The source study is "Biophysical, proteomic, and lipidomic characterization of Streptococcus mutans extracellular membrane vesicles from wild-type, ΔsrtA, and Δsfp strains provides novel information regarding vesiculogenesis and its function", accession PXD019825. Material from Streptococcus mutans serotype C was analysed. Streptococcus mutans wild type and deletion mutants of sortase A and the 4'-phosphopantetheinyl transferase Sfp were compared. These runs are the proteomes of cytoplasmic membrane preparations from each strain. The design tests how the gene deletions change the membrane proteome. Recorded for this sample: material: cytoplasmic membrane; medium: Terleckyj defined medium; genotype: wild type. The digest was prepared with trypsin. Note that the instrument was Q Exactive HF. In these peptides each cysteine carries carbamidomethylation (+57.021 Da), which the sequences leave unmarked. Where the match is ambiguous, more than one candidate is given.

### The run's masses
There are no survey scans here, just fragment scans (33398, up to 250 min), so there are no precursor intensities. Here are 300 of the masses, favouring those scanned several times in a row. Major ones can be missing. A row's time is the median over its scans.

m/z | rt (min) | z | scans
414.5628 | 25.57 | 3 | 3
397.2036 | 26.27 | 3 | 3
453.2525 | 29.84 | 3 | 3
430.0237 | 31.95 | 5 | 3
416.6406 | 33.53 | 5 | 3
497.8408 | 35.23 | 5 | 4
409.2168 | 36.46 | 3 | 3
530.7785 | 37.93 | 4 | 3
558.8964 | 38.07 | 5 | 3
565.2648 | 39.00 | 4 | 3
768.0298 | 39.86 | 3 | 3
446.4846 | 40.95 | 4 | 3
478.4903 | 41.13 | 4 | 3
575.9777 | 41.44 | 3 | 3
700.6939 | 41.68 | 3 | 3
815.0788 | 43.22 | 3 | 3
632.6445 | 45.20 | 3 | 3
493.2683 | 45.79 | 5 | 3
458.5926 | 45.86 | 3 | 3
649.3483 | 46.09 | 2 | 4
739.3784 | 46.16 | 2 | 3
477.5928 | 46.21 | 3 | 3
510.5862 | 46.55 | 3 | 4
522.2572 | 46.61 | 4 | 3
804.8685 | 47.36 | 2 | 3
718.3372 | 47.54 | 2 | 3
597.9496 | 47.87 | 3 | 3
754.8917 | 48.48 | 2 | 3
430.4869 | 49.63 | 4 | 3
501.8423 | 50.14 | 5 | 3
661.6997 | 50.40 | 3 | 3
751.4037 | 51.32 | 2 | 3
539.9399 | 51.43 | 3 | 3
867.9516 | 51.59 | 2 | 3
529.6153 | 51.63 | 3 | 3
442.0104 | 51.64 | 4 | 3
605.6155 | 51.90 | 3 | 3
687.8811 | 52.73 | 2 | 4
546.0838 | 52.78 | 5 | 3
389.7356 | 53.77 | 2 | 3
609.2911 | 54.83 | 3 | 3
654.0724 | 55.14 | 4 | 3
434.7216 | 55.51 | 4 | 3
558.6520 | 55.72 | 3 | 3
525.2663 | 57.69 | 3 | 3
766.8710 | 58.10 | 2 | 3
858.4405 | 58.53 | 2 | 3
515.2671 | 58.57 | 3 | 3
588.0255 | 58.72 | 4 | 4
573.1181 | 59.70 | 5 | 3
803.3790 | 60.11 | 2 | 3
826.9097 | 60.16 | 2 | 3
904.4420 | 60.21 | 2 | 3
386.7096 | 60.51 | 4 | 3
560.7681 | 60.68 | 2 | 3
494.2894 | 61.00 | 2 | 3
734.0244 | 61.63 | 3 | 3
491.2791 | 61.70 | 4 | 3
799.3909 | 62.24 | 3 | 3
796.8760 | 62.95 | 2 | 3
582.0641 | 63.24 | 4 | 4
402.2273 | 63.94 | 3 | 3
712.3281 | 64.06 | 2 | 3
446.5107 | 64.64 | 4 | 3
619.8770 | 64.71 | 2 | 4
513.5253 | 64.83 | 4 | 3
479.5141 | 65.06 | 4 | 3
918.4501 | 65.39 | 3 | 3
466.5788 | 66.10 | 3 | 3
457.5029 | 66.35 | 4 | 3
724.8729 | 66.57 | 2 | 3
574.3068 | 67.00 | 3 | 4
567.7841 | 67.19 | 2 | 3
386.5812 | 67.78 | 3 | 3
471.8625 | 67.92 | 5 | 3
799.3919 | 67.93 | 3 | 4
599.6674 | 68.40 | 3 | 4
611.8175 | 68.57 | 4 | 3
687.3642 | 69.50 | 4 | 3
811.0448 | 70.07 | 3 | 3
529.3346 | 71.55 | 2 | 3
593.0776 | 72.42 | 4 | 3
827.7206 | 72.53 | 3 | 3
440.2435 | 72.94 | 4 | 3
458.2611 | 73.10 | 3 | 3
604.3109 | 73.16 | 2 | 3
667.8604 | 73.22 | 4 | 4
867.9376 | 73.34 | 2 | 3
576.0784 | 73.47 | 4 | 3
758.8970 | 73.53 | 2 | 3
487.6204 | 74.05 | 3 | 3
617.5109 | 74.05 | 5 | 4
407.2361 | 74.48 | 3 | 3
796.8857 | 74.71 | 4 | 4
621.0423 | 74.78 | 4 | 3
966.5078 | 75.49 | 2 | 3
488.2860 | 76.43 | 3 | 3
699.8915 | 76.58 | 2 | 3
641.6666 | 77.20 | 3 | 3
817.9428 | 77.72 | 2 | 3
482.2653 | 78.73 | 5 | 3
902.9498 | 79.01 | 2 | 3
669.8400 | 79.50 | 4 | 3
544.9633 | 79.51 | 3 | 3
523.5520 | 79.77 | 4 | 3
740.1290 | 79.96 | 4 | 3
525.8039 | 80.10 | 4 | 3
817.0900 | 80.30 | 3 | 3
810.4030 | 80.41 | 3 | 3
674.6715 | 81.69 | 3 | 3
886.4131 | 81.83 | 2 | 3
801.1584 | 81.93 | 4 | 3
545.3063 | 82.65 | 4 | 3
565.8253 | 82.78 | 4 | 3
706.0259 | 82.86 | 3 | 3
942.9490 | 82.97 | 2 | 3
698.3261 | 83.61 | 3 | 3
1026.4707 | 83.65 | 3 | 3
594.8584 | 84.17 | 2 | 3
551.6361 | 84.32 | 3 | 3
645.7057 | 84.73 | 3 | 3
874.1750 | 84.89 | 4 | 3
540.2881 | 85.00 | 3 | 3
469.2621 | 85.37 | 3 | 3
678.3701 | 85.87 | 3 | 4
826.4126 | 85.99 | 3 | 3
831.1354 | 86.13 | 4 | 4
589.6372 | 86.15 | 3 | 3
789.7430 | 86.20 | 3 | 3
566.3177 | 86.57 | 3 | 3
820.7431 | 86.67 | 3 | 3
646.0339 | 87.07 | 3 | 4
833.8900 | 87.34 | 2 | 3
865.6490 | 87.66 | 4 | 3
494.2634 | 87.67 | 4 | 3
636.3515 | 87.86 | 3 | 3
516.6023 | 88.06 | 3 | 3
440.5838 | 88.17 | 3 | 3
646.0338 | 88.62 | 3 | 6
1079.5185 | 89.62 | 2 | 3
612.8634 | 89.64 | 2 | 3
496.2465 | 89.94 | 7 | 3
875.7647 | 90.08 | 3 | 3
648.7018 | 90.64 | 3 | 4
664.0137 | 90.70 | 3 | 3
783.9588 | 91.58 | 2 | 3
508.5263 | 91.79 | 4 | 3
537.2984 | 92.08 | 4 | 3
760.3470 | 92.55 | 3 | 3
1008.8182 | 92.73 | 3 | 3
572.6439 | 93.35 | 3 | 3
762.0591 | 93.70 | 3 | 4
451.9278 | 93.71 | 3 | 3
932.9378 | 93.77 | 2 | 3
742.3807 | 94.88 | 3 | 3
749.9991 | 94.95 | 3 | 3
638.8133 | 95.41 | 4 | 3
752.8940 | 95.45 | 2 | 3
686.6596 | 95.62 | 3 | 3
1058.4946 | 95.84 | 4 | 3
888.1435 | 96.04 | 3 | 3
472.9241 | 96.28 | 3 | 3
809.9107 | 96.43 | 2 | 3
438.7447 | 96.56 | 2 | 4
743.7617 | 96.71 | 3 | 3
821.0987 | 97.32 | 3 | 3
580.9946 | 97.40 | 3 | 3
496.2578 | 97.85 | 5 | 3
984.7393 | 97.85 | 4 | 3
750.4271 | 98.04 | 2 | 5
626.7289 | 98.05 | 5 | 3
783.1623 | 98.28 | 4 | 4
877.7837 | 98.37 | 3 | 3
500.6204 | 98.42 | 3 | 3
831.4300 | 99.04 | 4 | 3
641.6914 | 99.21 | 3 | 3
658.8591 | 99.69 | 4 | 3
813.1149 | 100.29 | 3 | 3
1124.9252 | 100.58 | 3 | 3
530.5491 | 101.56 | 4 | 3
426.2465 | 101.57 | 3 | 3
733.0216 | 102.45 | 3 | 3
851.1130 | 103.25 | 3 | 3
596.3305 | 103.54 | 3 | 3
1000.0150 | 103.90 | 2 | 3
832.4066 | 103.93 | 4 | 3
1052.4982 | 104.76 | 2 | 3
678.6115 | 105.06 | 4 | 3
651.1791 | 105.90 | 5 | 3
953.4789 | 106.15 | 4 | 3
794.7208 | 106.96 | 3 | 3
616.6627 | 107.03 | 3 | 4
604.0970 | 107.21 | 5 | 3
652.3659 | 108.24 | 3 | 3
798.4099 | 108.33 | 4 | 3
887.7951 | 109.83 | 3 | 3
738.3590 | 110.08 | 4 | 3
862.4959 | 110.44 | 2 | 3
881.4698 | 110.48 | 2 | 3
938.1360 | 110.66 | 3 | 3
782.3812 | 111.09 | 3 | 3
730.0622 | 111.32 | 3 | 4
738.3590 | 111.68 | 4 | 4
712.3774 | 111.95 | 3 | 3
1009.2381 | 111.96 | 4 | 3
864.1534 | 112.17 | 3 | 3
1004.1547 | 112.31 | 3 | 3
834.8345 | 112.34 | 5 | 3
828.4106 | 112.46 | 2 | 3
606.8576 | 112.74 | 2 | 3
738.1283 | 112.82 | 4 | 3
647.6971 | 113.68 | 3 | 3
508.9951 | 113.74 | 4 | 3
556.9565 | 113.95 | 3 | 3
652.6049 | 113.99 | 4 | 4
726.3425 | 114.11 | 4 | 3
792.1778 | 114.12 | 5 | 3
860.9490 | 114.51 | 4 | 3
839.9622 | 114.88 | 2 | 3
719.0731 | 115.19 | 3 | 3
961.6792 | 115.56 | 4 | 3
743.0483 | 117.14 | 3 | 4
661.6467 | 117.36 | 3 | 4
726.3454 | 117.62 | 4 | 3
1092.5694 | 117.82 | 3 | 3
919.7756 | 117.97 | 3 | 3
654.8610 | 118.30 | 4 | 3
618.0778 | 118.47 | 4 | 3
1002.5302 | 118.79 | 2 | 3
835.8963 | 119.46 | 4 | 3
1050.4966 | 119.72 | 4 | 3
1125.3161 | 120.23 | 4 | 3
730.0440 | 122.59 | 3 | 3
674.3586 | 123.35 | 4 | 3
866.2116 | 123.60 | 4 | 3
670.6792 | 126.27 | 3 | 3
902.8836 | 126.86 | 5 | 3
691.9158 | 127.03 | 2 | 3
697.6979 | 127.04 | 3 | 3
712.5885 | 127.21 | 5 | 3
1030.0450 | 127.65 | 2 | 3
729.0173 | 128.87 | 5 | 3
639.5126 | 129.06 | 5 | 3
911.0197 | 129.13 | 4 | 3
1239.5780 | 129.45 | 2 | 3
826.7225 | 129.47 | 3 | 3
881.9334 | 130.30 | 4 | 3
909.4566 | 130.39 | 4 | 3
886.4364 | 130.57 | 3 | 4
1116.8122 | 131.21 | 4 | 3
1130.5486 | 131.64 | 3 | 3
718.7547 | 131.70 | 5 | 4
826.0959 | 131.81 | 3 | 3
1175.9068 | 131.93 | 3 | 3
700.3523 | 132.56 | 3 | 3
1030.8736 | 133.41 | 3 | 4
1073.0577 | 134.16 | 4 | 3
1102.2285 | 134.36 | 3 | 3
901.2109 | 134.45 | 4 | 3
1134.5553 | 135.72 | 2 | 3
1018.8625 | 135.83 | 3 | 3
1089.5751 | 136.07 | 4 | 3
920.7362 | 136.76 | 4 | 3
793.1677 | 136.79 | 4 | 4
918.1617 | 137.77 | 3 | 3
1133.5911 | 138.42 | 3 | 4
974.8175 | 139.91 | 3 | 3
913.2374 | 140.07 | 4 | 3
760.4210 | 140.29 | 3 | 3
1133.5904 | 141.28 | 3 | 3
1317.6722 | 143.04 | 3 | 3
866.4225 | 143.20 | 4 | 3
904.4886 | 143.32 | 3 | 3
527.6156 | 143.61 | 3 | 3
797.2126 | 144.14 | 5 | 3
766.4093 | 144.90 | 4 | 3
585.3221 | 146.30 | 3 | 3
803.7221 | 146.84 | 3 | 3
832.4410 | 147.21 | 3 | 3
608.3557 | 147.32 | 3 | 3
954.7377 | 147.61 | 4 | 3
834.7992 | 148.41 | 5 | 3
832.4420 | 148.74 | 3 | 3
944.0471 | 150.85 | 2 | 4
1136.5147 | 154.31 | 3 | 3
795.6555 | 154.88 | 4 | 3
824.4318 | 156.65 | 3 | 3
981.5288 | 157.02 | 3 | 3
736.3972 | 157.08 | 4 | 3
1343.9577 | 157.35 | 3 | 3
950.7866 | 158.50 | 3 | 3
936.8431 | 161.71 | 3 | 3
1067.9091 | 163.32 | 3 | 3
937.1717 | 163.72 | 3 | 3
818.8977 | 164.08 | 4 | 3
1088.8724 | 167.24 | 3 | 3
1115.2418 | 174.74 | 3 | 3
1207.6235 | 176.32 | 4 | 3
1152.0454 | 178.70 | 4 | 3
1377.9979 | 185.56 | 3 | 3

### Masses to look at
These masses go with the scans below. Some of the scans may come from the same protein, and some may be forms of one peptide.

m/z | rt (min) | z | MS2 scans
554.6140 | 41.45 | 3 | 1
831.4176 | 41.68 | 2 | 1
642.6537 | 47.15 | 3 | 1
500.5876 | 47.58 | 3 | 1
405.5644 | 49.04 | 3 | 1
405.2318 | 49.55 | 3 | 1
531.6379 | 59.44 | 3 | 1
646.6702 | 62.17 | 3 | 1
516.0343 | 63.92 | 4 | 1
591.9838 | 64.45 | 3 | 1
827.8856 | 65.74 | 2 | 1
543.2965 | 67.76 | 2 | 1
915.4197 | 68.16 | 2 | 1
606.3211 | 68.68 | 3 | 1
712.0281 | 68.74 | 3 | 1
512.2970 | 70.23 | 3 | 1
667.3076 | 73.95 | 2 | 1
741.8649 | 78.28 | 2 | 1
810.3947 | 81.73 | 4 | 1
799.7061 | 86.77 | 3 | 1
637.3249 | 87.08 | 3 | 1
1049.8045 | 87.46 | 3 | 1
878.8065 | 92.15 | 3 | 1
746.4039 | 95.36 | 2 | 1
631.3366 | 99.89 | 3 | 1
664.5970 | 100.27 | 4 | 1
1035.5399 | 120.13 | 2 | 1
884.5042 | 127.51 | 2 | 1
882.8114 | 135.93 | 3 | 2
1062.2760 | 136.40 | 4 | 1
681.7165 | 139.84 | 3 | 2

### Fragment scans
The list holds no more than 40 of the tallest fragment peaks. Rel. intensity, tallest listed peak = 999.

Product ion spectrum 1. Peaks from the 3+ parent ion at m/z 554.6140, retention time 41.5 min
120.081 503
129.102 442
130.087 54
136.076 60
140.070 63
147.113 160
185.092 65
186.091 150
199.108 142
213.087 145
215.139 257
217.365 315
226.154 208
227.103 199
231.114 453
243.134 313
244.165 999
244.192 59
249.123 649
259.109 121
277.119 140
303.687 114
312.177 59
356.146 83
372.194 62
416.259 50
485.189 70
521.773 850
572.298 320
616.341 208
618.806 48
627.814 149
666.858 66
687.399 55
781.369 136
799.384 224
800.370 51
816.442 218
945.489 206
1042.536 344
Rank 1: EFLETPEEEKSVPK (99%)
From: LemA family protein (lemA, Q93D94)
Peak labels: {"244.165": "y2", "521.773": "y9 2+", "249.123": "a2", "120.081": "immonium F", "129.102": "y1-H2O", "1042.536": "y9", "572.298": "y10 2+", "243.134": "int(LE)", "215.139": "int(LE-CO)", "816.442": "y7", "226.154": "y2-H2O", "945.489": "y8", "227.103": "int(PE)", "147.113": "y1", "627.814": "y11-H2O 2+", "199.108": "int(TP)", "277.119": "b2", "259.109": "b2-H2O", "356.146": "int(PEE)", "485.189": "int(PEEE)", "372.194": "b3-H2O", "687.399": "y6", "130.087": "y1-NH3"}

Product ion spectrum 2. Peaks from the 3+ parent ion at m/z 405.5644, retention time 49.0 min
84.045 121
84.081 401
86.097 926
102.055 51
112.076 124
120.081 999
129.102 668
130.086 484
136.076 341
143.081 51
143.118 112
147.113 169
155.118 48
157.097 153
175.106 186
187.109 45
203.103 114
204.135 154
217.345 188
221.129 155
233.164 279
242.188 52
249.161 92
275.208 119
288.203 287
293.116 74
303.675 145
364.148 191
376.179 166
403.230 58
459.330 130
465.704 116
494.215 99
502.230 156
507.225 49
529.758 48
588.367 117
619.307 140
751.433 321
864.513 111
Rank 1: TTFLYEALKK as its M+1 isotope (99%)
From: Choline ABC transporter, osmoprotectant binding protein (opuBc, Q8DU55)
Peak labels: {"120.081": "immonium F", "86.097": "immonium L/I", "129.102": "y1-H2O", "130.086": "y1-NH3", "84.081": "immonium K-NH3", "136.076": "immonium Y", "751.433": "y6", "364.148": "int(YEA)", "175.106": "a2", "147.113": "y1", "459.330": "y4", "84.045": "immonium E-H2O", "275.208": "y2", "588.367": "y5", "203.103": "b2", "864.513": "y7", "293.116": "int(YE)", "242.188": "int(LK)", "102.055": "immonium E"}

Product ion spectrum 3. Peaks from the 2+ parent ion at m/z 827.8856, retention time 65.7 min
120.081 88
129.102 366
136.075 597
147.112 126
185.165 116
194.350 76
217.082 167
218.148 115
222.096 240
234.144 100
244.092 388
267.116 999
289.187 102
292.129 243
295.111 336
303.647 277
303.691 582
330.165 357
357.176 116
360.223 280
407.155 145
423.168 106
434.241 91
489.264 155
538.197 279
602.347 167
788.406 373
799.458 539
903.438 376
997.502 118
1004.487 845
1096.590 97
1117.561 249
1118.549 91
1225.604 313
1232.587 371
Rank 1: MYQDLTDADIEAAAK (99%)
From: ABC transporter, ATP-binding protein (SMU_525, Q8DVG5)
Peak labels: {"267.116": "a2", "1004.487": "y10", "136.075": "immonium Y", "244.092": "int(QD)", "903.438": "y9", "788.406": "y8", "1232.587": "y12", "129.102": "y1-H2O", "330.165": "int(DLT)", "295.111": "b2", "360.223": "y4", "538.197": "b4", "1117.561": "y11", "292.129": "int(YQ)", "217.082": "int(TD)", "602.347": "y6", "489.264": "y5", "407.155": "int(YQD)", "147.112": "y1", "357.176": "int(QDL)", "218.148": "y2", "423.168": "b3", "289.187": "y3"}

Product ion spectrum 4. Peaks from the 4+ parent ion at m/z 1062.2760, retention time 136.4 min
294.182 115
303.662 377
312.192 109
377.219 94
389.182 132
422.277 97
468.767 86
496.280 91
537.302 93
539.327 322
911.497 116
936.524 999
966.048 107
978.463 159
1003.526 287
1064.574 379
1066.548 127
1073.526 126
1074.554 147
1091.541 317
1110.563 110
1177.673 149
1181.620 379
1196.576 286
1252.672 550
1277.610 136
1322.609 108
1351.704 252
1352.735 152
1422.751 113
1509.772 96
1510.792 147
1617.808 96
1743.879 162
Rank 1: none found

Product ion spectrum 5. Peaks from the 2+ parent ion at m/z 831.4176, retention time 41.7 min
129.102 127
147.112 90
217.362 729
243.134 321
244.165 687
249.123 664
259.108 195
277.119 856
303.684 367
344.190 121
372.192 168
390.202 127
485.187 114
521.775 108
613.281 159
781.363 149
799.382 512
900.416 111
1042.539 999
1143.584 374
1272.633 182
Same neutral mass as scan 1, at another charge and at about the same time. Shared peaks include scan 1's b2, y1, y2, y9 and y9 2+.
Rank 1: EFLETPEEEKSVPK (90%)
From: LemA family protein (lemA, Q93D94)
Peak labels: {"1042.539": "y9", "277.119": "b2", "244.165": "y2", "249.123": "a2", "1143.584": "y10", "243.134": "int(LE)", "259.108": "b2-H2O", "1272.633": "y11", "372.192": "b3-H2O", "613.281": "int(PEEEK)", "129.102": "y1-H2O", "390.202": "b3", "485.187": "int(PEEE)", "521.775": "y9 2+", "147.112": "y1"}

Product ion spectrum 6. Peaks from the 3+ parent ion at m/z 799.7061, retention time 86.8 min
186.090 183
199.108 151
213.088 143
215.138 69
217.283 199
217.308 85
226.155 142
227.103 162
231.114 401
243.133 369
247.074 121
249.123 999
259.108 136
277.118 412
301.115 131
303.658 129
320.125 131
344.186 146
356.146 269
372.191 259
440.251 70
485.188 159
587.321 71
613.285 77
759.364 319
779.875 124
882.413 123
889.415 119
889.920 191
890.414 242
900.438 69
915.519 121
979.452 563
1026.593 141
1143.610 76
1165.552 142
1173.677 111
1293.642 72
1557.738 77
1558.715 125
Relative to scan 5, this peptide measures about 735.28 Da heavier. Shared peaks include scan 5's b2. Shifted by that mass, divided by the ion's charge: scan 5's y2 to 979.452 (y9 here), y9 2+ to 889.415 (y16 2+ here).
Rank 1: EFLETPEEEKSVPKVDFGDMA (90%)
From: LemA family protein (lemA, Q93D94)
Peak labels: {"249.123": "a2", "979.452": "y9", "277.118": "b2", "356.146": "int(PEE)", "372.191": "b3-H2O", "890.414": "y16 2+ 2nd isotope", "889.920": "y16 2+ isotope", "485.188": "int(PEEE)", "1165.552": "y11", "259.108": "b2-H2O", "320.125": "int(DFG)", "889.415": "y16 2+", "613.285": "int(PEEEK)", "1293.642": "y12", "587.321": "int(PKVDF)", "440.251": "int(PKVD)"}

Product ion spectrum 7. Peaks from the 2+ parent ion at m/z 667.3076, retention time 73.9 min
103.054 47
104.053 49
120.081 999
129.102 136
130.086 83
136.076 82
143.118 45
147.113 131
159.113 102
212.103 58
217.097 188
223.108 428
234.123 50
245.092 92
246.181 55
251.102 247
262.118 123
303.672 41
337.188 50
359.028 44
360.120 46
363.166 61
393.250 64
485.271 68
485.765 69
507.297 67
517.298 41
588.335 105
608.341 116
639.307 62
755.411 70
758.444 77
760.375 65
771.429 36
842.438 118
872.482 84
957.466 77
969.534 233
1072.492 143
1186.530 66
Rank 1: FNDDSFTNFVK (99%)
From: Transmembrane protein (SMU_2064c, Q8DRZ1)
Peak labels: {"120.081": "immonium F", "1072.492": "y9", "129.102": "y1-H2O", "147.113": "y1", "262.118": "b2", "842.438": "y7", "608.341": "y5", "245.092": "b2-NH3", "130.086": "y1-NH3", "957.466": "y8", "755.411": "y6", "507.297": "y4", "1186.530": "y10", "393.250": "y3", "363.166": "int(FTN)", "246.181": "y2", "234.123": "a2", "360.120": "b3-NH3"}
Likely co-fragmented peptide: SYLPNGLAADLAK (2+, m/z 666.86): b2 251.102, y5 517.298, y6 588.335, y8 758.444, y9 872.482, y10 969.534

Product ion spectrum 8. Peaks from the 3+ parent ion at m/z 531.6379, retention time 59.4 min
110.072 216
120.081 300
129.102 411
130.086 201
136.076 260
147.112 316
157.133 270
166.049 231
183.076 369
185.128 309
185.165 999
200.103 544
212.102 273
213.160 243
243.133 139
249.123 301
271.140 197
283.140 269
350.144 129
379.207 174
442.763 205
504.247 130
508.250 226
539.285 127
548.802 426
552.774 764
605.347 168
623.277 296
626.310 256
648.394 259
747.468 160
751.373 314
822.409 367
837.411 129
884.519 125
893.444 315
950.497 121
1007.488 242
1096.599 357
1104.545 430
Rank 1: AQAILPDHVSTSLIK (99%)
From: Aminotransferase (IGS65_004045, A0AAX1K4P7)
Peak labels: {"200.103": "b2", "548.802": "y10 2+", "129.102": "y1-H2O", "183.076": "b2-NH3", "1096.599": "y10", "147.112": "y1", "648.394": "y6", "110.072": "immonium H", "442.763": "y8 2+", "130.086": "y1-NH3", "271.140": "b3", "605.347": "y11 2+", "350.144": "int(PDH)", "884.519": "y8"}
Likely co-fragmented peptide: VIEFPNAAKDEFGR (3+, m/z 531.61): b2 213.160, y3 379.207, y4 508.250, y5 623.277, y6 751.373, y7 822.409, y8 893.444, y9 1007.488, y10 1104.545

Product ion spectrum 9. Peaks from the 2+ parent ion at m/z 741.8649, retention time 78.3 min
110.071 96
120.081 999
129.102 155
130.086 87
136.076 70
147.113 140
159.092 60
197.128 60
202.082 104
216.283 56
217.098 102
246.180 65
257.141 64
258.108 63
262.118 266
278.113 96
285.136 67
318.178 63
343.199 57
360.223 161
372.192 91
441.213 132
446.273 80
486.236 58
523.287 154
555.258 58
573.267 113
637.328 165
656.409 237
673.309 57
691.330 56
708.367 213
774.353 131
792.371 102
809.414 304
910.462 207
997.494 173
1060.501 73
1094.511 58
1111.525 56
Rank 1: (-17.03)-QLFNSTTANYNVK (99%)
From: LemA family protein (lemA, Q93D94)
Peak labels: {"120.081": "immonium F", "809.414": "y7", "262.118": "int(FN)", "708.367": "y6", "910.462": "y8", "997.494": "y9", "637.328": "y5", "360.223": "y3", "129.102": "y1-H2O", "523.287": "y4", "147.113": "y1", "573.267": "b5", "202.082": "int(NS)", "278.113": "int(NY)", "372.192": "b3", "130.086": "y1-NH3", "136.076": "immonium Y", "246.180": "y2", "197.128": "a2", "486.236": "b4", "555.258": "b5-H2O", "1094.511": "y10-NH3", "343.199": "y3-NH3"}

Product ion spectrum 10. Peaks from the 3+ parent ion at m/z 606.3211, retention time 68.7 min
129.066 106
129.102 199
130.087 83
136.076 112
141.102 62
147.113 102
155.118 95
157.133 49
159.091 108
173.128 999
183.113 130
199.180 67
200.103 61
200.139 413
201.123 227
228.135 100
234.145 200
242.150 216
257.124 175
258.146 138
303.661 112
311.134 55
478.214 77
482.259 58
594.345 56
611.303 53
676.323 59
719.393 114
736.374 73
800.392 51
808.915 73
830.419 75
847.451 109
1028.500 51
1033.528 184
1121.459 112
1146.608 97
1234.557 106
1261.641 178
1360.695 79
Rank 1: SLGAQVDLWQIKEDSK (99%)
From: Aminotransferase (IGS65_004045, A0AAX1K4P7)
Peak labels: {"173.128": "a2", "200.139": "int(QV-CO)", "201.123": "b2", "242.150": "int(QI)", "234.145": "y2", "129.102": "y1-H2O", "1033.528": "y8", "1261.641": "y10", "257.124": "int(GAQ)", "258.146": "b3", "183.113": "b2-H2O", "719.393": "y6", "303.661": "y5 2+", "847.451": "y7", "159.091": "immonium W", "129.066": "int(GA)", "147.113": "y1", "228.135": "int(QV)", "1146.608": "y9", "130.087": "y1-NH3", "478.214": "y4", "830.419": "y7-NH3", "808.915": "y14 2+", "736.374": "y12-NH3 2+", "200.103": "int(AQ)"}

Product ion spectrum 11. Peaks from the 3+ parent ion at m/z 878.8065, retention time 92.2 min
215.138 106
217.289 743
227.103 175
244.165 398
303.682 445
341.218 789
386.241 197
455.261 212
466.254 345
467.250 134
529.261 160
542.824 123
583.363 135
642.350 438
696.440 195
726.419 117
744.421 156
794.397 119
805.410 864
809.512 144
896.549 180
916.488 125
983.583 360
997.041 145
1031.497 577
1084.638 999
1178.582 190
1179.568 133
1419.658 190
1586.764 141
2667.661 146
Rank 1: KGDIDIYPEFTGTITSSLLKNPPK (99%)
From: Choline ABC transporter, osmoprotectant binding protein (opuBc, Q8DU55)
Peak labels: {"1084.638": "y10", "805.410": "b7", "341.218": "y3", "1031.497": "b9", "642.350": "b6", "244.165": "y2", "983.583": "y9", "455.261": "y4", "696.440": "y6", "1178.582": "b10", "1419.658": "b13-H2O", "896.549": "y8", "227.103": "int(PE)", "529.261": "b5", "997.041": "y18 2+", "809.512": "y7", "583.363": "y5", "542.824": "y10 2+", "215.138": "int(TI)"}

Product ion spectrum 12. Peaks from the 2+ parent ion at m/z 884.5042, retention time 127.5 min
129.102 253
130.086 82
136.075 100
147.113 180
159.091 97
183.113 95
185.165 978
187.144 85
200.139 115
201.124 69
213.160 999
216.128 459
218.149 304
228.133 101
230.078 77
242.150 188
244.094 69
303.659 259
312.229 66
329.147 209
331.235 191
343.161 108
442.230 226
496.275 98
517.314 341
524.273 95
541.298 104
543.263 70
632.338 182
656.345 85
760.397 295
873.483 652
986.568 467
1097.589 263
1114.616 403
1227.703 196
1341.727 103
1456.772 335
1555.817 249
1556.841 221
Rank 1: IVVDNLQILQDWLAK (99%)
From: Aminotransferase (IGS65_004045, A0AAX1K4P7)
Peak labels: {"213.160": "b2", "185.165": "a2", "873.483": "y7", "986.568": "y8", "1114.616": "y9", "517.314": "y4", "1456.772": "y12", "218.149": "y2", "760.397": "y6", "1097.589": "y9-NH3", "129.102": "y1-H2O", "442.230": "int(VDNL)", "329.147": "int(VDN)", "1227.703": "y10", "331.235": "y3", "242.150": "int(LQ)", "632.338": "y5", "147.113": "y1", "200.139": "y2-H2O", "343.161": "int(DNL)", "541.298": "b5", "228.133": "int(NL)", "159.091": "immonium W", "524.273": "b5-NH3", "130.086": "y1-NH3", "230.078": "int(DN)", "201.124": "y2-NH3", "244.094": "int(QD)", "312.229": "b3"}

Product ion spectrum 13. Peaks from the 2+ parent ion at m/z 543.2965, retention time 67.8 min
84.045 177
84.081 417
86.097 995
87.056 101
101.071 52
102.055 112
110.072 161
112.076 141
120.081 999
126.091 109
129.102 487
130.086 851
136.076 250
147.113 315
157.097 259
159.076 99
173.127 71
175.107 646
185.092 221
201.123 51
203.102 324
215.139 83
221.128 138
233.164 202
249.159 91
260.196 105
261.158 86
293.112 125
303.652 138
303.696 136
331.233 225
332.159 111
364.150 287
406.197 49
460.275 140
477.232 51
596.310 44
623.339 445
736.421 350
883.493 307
Rank 1: TTFLYEALK (99%)
From: Choline ABC transporter, osmoprotectant binding protein (opuBc, Q8DU55)
Peak labels: {"120.081": "immonium F", "86.097": "immonium L/I", "130.086": "y1-NH3", "175.107": "a2", "129.102": "y1-H2O", "623.339": "y5", "84.081": "immonium K-NH3", "736.421": "y6", "203.102": "b2", "147.113": "y1", "883.493": "y7", "364.150": "int(YEA)", "136.076": "immonium Y", "331.233": "y3", "185.092": "b2-H2O", "233.164": "int(FL-CO)", "84.045": "immonium E-H2O", "460.275": "y4", "293.112": "int(YE)", "102.055": "immonium E", "332.159": "b3-H2O", "260.196": "y2", "261.158": "int(FL)", "477.232": "int(LYEA)", "406.197": "int(LYE)"}

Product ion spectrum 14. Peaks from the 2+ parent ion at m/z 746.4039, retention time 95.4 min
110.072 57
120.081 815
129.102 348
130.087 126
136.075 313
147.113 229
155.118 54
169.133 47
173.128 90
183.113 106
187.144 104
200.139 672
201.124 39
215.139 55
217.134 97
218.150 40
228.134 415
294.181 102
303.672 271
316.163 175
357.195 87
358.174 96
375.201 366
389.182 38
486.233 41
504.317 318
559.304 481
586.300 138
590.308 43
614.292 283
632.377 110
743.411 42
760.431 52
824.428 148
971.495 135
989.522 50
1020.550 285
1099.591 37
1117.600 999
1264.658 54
Rank 1: NLFPPYQGAPLFK (99%)
From: Choline ABC transporter, osmoprotectant binding protein (opuBc, Q8DU55)
Peak labels: {"1117.600": "y10", "120.081": "immonium F", "200.139": "a2", "559.304": "y10 2+", "228.134": "b2", "375.201": "b3", "129.102": "y1-H2O", "504.317": "y4", "136.075": "immonium Y", "1020.550": "y9", "614.292": "int(PPYQGA)", "147.113": "y1", "130.087": "y1-NH3", "632.377": "y6", "294.181": "y2", "358.174": "b3-NH3", "357.195": "b3-H2O", "1264.658": "y11", "760.431": "y7", "743.411": "y7-NH3", "486.233": "int(PPYQ)", "389.182": "int(PYQ)"}

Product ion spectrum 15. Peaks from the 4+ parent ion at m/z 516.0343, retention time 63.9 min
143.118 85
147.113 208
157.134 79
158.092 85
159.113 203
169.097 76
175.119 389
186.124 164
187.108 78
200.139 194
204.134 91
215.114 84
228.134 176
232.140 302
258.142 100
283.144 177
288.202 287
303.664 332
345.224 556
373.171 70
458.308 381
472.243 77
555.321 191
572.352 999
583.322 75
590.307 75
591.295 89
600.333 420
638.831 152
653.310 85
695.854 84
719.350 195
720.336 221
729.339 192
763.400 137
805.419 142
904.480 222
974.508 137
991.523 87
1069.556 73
Rank 1: KTDKNAFVSVADNVNIIGR (99%)
From: DUF2179 domain-containing protein (SMU_2100c, Q8DRW0)
Peak labels: {"572.352": "y5", "345.224": "y3", "175.119": "y1", "458.308": "y4", "232.140": "y2", "904.480": "b8", "159.113": "int(VS-CO)", "555.321": "y5-NH3", "228.134": "b4-H2O 2+", "638.831": "b12 2+", "805.419": "b7", "991.523": "b9", "158.092": "y1-NH3", "215.114": "y2-NH3", "695.854": "b13 2+", "187.108": "int(VS)", "169.097": "int(VS-H2O)", "373.171": "int(SVAD)"}

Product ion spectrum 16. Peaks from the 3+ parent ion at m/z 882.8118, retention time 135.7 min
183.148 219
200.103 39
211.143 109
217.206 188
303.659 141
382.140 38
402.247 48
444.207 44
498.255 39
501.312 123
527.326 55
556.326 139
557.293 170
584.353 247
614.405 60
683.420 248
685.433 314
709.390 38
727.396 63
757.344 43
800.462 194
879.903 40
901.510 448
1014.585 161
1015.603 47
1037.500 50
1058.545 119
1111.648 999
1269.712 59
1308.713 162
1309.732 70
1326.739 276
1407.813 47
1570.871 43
Rank 1: LGLPSSTAISMYVGGTPLTDALVNLR (90%)
From: Transmembrane protein (SMU_2064c, Q8DRZ1)
Peak labels: {"1111.648": "y10", "901.510": "y8", "685.433": "y6", "1326.739": "y13", "183.148": "int(LP-CO)", "800.462": "y7", "557.293": "int(PSSTAI)", "1308.713": "y13-H2O", "1014.585": "y9", "556.326": "y10 2+", "501.312": "y4", "1058.545": "b11", "211.143": "int(LP)", "727.396": "b8", "614.405": "y5", "1269.712": "y12", "402.247": "y3", "1407.813": "y14-H2O", "444.207": "int(PSSTA)", "1570.871": "y15-H2O", "498.255": "int(PLTDA)", "709.390": "b8-H2O", "382.140": "int(SMY)"}

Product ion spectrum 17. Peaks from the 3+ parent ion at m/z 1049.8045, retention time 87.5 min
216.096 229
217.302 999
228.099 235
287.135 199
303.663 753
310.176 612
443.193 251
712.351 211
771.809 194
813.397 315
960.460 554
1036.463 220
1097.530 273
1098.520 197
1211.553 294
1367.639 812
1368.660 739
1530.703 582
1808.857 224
Rank 1: SSANTWNDSLTYNYYGVNHFTSSVEYK (90%)
From: Transmembrane protein (SMU_2064c, Q8DRZ1)
Peak labels: {"1367.639": "y12", "310.176": "y2", "1530.703": "y13", "960.460": "y8", "813.397": "y7", "1211.553": "y10", "1097.530": "y9", "443.193": "b5-H2O", "228.099": "b3-H2O", "216.096": "int(NT)", "1036.463": "y17 2+", "712.351": "y6", "287.135": "int(ANT)"}

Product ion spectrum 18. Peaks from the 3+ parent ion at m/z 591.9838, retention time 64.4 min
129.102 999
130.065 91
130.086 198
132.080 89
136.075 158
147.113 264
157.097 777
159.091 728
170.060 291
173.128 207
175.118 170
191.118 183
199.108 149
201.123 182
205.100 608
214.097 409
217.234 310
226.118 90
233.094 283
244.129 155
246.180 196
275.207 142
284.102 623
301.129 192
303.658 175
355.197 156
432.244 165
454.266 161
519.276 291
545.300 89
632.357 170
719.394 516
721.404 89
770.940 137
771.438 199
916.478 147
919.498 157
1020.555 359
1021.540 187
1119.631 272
Rank 1: WNPEKVTSLSLSGEVK (99%)
From: Transmembrane protein (SMU_2064c, Q8DRZ1)
Peak labels: {"129.102": "y1-H2O", "159.091": "immonium W", "284.102": "b2-NH3", "719.394": "y7", "1020.555": "y10", "519.276": "y5", "1119.631": "y11", "147.113": "y1", "130.086": "y1-NH3", "246.180": "y2", "301.129": "b2", "632.357": "y6", "432.244": "y4", "454.266": "int(PEKV)", "919.498": "y9", "355.197": "int(PEK)"}

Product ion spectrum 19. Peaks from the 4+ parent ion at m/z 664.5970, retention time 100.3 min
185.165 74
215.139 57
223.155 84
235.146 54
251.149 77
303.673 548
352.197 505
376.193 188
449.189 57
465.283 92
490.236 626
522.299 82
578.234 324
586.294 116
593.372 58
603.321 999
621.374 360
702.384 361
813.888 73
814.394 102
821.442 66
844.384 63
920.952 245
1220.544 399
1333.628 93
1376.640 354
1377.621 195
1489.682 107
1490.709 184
Rank 1: TIHIGVPTDEERTIYDIVLNSNR (90%)
From: Aminopeptidase P (pepP, Q8DSE4)
Peak labels: {"603.321": "y5", "490.236": "y4", "352.197": "b3", "702.384": "y6", "621.374": "b6", "920.952": "b16 2+", "376.193": "y3", "586.294": "y5-NH3", "465.283": "b4", "223.155": "int(IH-CO)", "522.299": "b5", "251.149": "int(IH)", "593.372": "a6", "215.139": "b2"}

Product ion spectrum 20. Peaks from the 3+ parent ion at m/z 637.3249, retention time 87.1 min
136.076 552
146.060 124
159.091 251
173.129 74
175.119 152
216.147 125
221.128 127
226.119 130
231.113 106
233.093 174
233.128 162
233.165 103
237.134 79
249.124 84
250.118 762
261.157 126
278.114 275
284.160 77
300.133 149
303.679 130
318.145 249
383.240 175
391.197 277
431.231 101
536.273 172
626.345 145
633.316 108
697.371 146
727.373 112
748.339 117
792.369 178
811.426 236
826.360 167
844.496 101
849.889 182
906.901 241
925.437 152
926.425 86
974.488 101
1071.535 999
Rank 1: NYLFTSIPYNAGWHVK (99%)
From: Transmembrane protein (SMU_2064c, Q8DRZ1)
Peak labels: {"1071.535": "y9", "250.118": "a2", "136.076": "immonium Y", "391.197": "b3", "278.114": "b2", "159.091": "immonium W", "811.426": "y7", "383.240": "y3", "536.273": "y9 2+", "697.371": "y6", "626.345": "y5", "221.128": "int(FT-CO)", "231.113": "int(FT-H2O)", "974.488": "y8", "249.124": "int(FT)", "237.134": "int(HV)"}

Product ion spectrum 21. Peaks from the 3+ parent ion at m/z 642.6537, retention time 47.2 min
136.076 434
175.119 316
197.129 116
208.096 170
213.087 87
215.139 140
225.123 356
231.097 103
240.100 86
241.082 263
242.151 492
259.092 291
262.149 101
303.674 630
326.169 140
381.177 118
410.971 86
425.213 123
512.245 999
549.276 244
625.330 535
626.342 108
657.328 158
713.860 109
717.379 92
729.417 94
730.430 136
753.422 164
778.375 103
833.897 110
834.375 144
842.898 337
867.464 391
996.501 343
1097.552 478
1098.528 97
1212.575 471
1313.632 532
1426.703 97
Rank 1: LQEELTN(+0.98)TENKISYSR (99%)
From: LemA family protein (lemA, Q93D94)
Peak labels: {"512.245": "y4", "625.330": "y5", "1313.632": "y11", "242.151": "b2", "1097.552": "y9", "1212.575": "y10", "136.076": "immonium Y", "867.464": "y7", "225.123": "b2-NH3", "996.501": "y8", "842.898": "y14 2+", "175.119": "y1", "259.092": "int(EE)", "241.082": "int(EE-H2O)", "549.276": "y9 2+", "753.422": "y6", "657.328": "y11 2+", "834.375": "y14-NH3 2+", "215.139": "int(LT)", "425.213": "y3", "197.129": "int(LT-H2O)", "833.897": "y14-H2O 2+", "713.860": "y12 2+", "778.375": "y13 2+", "231.097": "int(TE)", "262.149": "y2", "1426.703": "y12", "213.087": "int(TE-H2O)"}

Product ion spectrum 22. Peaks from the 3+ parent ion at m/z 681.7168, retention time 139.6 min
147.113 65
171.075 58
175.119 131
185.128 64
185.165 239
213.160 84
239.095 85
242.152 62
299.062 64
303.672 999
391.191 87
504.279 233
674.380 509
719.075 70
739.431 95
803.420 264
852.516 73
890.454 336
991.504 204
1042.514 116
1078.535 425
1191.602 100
Rank 1: not identified

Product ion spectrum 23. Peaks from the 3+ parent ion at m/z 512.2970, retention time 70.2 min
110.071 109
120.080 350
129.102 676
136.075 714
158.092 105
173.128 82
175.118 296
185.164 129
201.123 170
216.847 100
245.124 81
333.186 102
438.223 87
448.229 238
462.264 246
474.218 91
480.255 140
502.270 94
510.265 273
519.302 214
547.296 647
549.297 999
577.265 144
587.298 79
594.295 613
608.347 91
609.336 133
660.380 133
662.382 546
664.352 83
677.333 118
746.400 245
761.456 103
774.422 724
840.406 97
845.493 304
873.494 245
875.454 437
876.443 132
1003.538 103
Rank 1: RYQVINVLSSISR (99%)
From: DUF2179 domain-containing protein (SMU_2100c, Q8DRW0)
Peak labels: {"549.297": "y5", "774.422": "b6", "136.075": "immonium Y", "547.296": "b4", "662.382": "y6", "845.493": "a7", "175.118": "y1", "462.264": "y4", "873.494": "b7", "448.229": "b3", "519.302": "a4", "201.123": "int(LS)", "660.380": "b5", "158.092": "y1-NH3", "761.456": "y7", "173.128": "int(LS-CO)", "245.124": "y2-NH3"}
Likely co-fragmented peptide: KFWTNYVNFTGR (3+, m/z 511.59): y3 333.186, y4 480.255, y5 594.295, b5 677.333, b6 840.406

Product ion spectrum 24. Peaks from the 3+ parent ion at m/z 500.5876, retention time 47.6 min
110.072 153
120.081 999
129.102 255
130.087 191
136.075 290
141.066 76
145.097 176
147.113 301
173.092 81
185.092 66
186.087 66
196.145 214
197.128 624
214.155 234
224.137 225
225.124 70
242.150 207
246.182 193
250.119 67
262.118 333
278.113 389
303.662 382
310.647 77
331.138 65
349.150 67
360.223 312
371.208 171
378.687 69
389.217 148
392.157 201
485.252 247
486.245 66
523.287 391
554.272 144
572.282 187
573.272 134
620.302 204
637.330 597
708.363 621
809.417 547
Compared with scan 9, this peptide measures about 17.03 Da heavier. The peaks in common include that scan's y1, y2, y3, y4, y5, y6 and y7. Shifted by that mass: scan 9's b3 to 389.217.
Rank 1: QLFNSTTANYNVK (99%)
From: LemA family protein (lemA, Q93D94)
Peak labels: {"120.081": "immonium F", "708.363": "y6", "637.330": "y5", "809.417": "y7", "523.287": "y4", "278.113": "int(NY)", "262.118": "int(FN)", "360.223": "y3", "147.113": "y1", "136.075": "immonium Y", "129.102": "y1-H2O", "485.252": "b4-H2O", "214.155": "a2", "224.137": "b2-H2O", "242.150": "b2", "620.302": "y5-NH3", "392.157": "int(NYN)", "246.182": "y2", "130.087": "y1-NH3", "572.282": "b5-H2O", "145.097": "int(TA-CO)", "371.208": "b3-H2O", "389.217": "b3", "573.272": "b5-NH3", "173.092": "int(TA)", "225.124": "b2-NH3", "349.150": "int(FNS)", "250.119": "int(NY-CO)", "186.087": "int(AN)", "331.138": "int(FNS-H2O)"}

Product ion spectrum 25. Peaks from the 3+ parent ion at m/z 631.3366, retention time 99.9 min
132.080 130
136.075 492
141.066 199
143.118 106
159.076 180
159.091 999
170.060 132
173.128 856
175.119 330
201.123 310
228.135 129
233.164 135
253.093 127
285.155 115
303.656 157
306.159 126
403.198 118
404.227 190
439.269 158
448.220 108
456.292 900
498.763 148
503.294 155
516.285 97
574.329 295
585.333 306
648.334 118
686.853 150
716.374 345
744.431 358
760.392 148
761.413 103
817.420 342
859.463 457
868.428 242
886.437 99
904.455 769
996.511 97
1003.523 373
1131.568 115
Rank 1: SLYGLNLQVSTMEPALR (99%)
From: Choline ABC transporter, osmoprotectant binding protein (opuBc, Q8DU55)
Peak labels: {"456.292": "y4", "173.128": "a2", "904.455": "y8", "136.075": "immonium Y", "1003.523": "y9", "716.374": "y6", "817.420": "y7", "175.119": "y1", "201.123": "b2", "585.333": "y5", "439.269": "y4-NH3", "228.135": "int(LN)", "403.198": "b4-H2O", "648.334": "b6", "285.155": "int(GLN)", "448.220": "int(YGLN)", "761.413": "b7", "886.437": "y8-H2O", "516.285": "b5-H2O"}

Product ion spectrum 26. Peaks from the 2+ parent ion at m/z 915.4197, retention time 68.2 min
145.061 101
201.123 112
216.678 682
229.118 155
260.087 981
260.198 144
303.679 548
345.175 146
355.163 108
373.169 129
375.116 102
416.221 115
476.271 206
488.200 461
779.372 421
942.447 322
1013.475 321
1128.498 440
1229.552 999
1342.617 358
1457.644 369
Rank 1: SGDIDITDAYSTDSEIK (99%)
From: Choline ABC transporter, osmoprotectant binding protein (opuBc, Q8DU55)
Peak labels: {"1229.552": "y11", "260.087": "b3", "488.200": "b5", "1128.498": "y10", "779.372": "y7", "1457.644": "y13", "1342.617": "y12", "942.447": "y8", "1013.475": "y9", "476.271": "y4", "229.118": "int(DI)", "345.175": "a4", "260.198": "y2", "373.169": "b4", "201.123": "int(DI-CO)", "355.163": "b4-H2O", "145.061": "b2"}

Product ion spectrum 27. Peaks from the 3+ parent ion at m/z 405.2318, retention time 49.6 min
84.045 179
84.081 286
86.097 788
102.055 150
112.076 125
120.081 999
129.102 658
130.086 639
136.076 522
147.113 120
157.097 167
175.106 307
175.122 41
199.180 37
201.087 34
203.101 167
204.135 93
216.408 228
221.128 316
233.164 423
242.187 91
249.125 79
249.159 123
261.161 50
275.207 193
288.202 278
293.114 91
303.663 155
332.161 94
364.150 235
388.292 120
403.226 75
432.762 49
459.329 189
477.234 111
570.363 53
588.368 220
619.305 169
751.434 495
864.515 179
Relative to scan 13, the neutral mass is about 128.10 Da heavier. Recurring here: scan 13's b2 and y1. Moved by the same mass: that scan's y2 to 388.292 (y3 here), y3 to 459.329 (y4 here), y4 to 588.368 (y5 here), y5 to 751.434 (y6 here), y6 to 864.515 (y7 here).
Rank 1: TTFLYEALKK (99%)
From: Choline ABC transporter, osmoprotectant binding protein (opuBc, Q8DU55)
Peak labels: {"120.081": "immonium F", "86.097": "immonium L/I", "129.102": "y1-H2O", "130.086": "y1-NH3", "136.076": "immonium Y", "751.434": "y6", "233.164": "int(FL-CO)", "221.128": "int(TF-CO)", "175.106": "a2", "84.081": "immonium K-NH3", "364.150": "int(YEA)", "588.368": "y5", "275.207": "y2", "459.329": "y4", "864.515": "y7", "84.045": "immonium E-H2O", "203.101": "b2", "102.055": "immonium E", "388.292": "y3", "147.113": "y1", "477.234": "int(LYEA)", "332.161": "b3-H2O", "242.187": "int(LK)", "293.114": "int(YE)", "249.125": "int(TF)", "570.363": "y5-H2O", "261.161": "int(FL)", "432.762": "y7 2+", "201.087": "int(EA)"}

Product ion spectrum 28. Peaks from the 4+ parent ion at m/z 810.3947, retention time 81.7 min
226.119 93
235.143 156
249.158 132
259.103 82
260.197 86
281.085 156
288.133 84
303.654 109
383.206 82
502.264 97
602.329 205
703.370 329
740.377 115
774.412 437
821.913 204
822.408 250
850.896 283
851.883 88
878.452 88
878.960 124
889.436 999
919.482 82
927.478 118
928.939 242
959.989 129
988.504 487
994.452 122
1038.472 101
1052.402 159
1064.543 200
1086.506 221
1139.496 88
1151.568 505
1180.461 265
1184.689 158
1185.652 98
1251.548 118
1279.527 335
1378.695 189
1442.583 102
Rank 1: LTWTPQDNNSYYLYSSQIHSTDLNHLK (90%)
From: Transmembrane protein (SMU_2064c, Q8DRZ1)
Peak labels: {"822.408": "y14 2+ isotope", "821.913": "y14 2+", "1064.543": "y9", "959.989": "y16 2+", "878.960": "y15 2+ isotope", "927.478": "y8", "740.377": "y13 2+", "502.264": "b4", "878.452": "y15 2+", "1139.496": "b10-H2O", "260.197": "y2", "383.206": "b3-H2O"}

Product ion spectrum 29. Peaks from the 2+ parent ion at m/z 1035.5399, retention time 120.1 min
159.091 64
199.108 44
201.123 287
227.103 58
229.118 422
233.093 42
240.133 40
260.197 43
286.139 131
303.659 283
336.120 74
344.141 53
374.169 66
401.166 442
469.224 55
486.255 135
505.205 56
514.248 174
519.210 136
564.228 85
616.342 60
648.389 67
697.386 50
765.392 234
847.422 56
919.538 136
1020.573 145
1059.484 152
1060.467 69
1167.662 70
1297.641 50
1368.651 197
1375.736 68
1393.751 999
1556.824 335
Rank 1: GDIDIYPEFTGTITSSLLK (90%)
From: Choline ABC transporter, osmoprotectant binding protein (opuBc, Q8DU55)
Peak labels: {"1393.751": "y13", "401.166": "b4", "229.118": "int(DI)", "1556.824": "y14", "201.123": "int(SL)", "514.248": "b5", "919.538": "y9", "486.255": "a5", "286.139": "b3", "1167.662": "y11", "1375.736": "y13-H2O", "648.389": "y6", "374.169": "int(PEF)", "227.103": "int(PE)", "697.386": "y13 2+", "199.108": "int(PE-CO)", "260.197": "y2"}

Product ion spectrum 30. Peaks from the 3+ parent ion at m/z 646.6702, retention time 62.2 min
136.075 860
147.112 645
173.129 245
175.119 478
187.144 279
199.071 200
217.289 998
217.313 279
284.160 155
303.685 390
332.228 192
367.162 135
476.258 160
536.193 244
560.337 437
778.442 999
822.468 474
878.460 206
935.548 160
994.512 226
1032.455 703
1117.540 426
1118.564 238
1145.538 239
Rank 1: LSTIQDANCIYVLDKGK (90%)
From: ABC transporter, ATP-binding protein (SMU_525, Q8DVG5)
Peak labels: {"136.075": "immonium Y", "147.112": "y1", "822.468": "y7", "560.337": "y5", "173.129": "a2", "332.228": "y3", "935.548": "y8", "284.160": "b3-H2O"}

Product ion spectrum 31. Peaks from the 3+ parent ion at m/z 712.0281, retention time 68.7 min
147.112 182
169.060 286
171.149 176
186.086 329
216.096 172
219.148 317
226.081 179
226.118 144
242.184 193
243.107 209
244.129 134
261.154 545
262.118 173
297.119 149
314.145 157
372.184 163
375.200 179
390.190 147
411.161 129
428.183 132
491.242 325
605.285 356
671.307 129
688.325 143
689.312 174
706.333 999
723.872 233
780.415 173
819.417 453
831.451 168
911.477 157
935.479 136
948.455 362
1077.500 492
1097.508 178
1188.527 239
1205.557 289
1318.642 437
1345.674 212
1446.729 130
Rank 1: ANQNFLKLQEELTNTENK (99%)
From: LemA family protein (lemA, Q93D94)
Peak labels: {"706.333": "y6", "261.154": "y2", "1077.500": "y9", "819.417": "y7", "1318.642": "y11", "948.455": "y8", "605.285": "y5", "186.086": "b2", "491.242": "y4", "1205.557": "y10", "169.060": "b2-NH3", "1188.527": "y10-NH3", "723.872": "y12 2+", "243.107": "int(NQ)", "242.184": "int(LK)", "147.112": "y1", "375.200": "int(NFL)", "689.312": "y6-NH3", "780.415": "y13 2+", "262.118": "int(NF)", "216.096": "int(TN)", "372.184": "y3-H2O", "314.145": "b3", "297.119": "b3-NH3", "688.325": "y6-H2O", "244.129": "y2-NH3", "428.183": "b4", "1446.729": "y12", "671.307": "b6-NH3", "411.161": "b4-NH3"}

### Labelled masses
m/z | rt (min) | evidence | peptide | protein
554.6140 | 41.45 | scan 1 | EFLETPEEEKSVPK | lemA
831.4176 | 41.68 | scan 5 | EFLETPEEEKSVPK | lemA
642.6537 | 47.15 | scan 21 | LQEELTN(+0.98)TENKISYSR | lemA
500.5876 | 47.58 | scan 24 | QLFNSTTANYNVK | lemA
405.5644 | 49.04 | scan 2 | TTFLYEALKK as its M+1 isotope | opuBc
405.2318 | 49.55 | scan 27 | TTFLYEALKK | opuBc
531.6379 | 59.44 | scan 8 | AQAILPDHVSTSLIK | Aminotransferase (A0AAX1K4P7)
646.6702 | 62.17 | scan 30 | LSTIQDANCIYVLDKGK | ABC transporter, ATP-binding protein (Q8DVG5)
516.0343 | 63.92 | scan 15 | KTDKNAFVSVADNVNIIGR | DUF2179 domain-containing protein (Q8DRW0)
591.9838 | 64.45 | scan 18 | WNPEKVTSLSLSGEVK | Transmembrane protein (Q8DRZ1)
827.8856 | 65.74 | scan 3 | MYQDLTDADIEAAAK | ABC transporter, ATP-binding protein (Q8DVG5)
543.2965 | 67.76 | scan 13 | TTFLYEALK | opuBc
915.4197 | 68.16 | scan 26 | SGDIDITDAYSTDSEIK | opuBc
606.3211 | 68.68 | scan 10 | SLGAQVDLWQIKEDSK | Aminotransferase (A0AAX1K4P7)
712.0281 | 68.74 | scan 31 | ANQNFLKLQEELTNTENK | lemA
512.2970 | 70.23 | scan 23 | RYQVINVLSSISR | DUF2179 domain-containing protein (Q8DRW0)
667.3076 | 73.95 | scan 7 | FNDDSFTNFVK | Transmembrane protein (Q8DRZ1)
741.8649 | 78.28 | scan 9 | (-17.03)-QLFNSTTANYNVK | lemA
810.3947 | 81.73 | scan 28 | LTWTPQDNNSYYLYSSQIHSTDLNHLK | Transmembrane protein (Q8DRZ1)
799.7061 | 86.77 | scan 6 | EFLETPEEEKSVPKVDFGDMA | lemA
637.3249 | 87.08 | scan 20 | NYLFTSIPYNAGWHVK | Transmembrane protein (Q8DRZ1)
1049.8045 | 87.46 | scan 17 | SSANTWNDSLTYNYYGVNHFTSSVEYK | Transmembrane protein (Q8DRZ1)
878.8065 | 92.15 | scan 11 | KGDIDIYPEFTGTITSSLLKNPPK | opuBc
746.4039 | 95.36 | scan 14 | NLFPPYQGAPLFK | opuBc
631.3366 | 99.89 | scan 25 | SLYGLNLQVSTMEPALR | opuBc
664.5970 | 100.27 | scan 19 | TIHIGVPTDEERTIYDIVLNSNR | pepP
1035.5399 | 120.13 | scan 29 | GDIDIYPEFTGTITSSLLK | opuBc
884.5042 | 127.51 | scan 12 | IVVDNLQILQDWLAK | Aminotransferase (A0AAX1K4P7)
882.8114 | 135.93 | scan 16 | LGLPSSTAISMYVGGTPLTDALVNLR | Transmembrane protein (Q8DRZ1)
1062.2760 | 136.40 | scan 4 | unknown | -
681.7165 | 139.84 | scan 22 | unknown | -

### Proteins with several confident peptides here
- Scans 1, 5, 6, 9, 21, 24 and 31: 5 peptides of LemA family protein (lemA, Q93D94). These scans cover residues 112-147 and 166-186 of its 186 residues.
- Scans 2, 11, 13, 14, 25, 26, 27 and 29: 7 peptides of Choline ABC transporter, osmoprotectant binding protein (opuBc, Q8DU55). These scans cover residues 276-308, 389-405, 411-427 and 439-451 of its 506 residues.
- Scans 3 and 30: 2 peptides of ABC transporter, ATP-binding protein (SMU_525, Q8DVG5). These scans cover residues 437-451 and 535-551 of its 580 residues.
- Scans 7, 16, 17, 18, 20 and 28: 6 peptides of Transmembrane protein (SMU_2064c, Q8DRZ1). These scans cover residues 555-581, 589-614, 729-755, 808-818, 825-840 and 846-861 of its 932 residues.
- Scans 8, 10 and 12: 3 peptides of Aminotransferase (IGS65_004045, A0AAX1K4P7). These scans cover residues 123-138, 280-294 and 298-312 of its 378 residues.
- Scans 15 and 23: 2 peptides of DUF2179 domain-containing protein (SMU_2100c, Q8DRW0). These scans cover residues 20-32 and 289-307 of its 312 residues.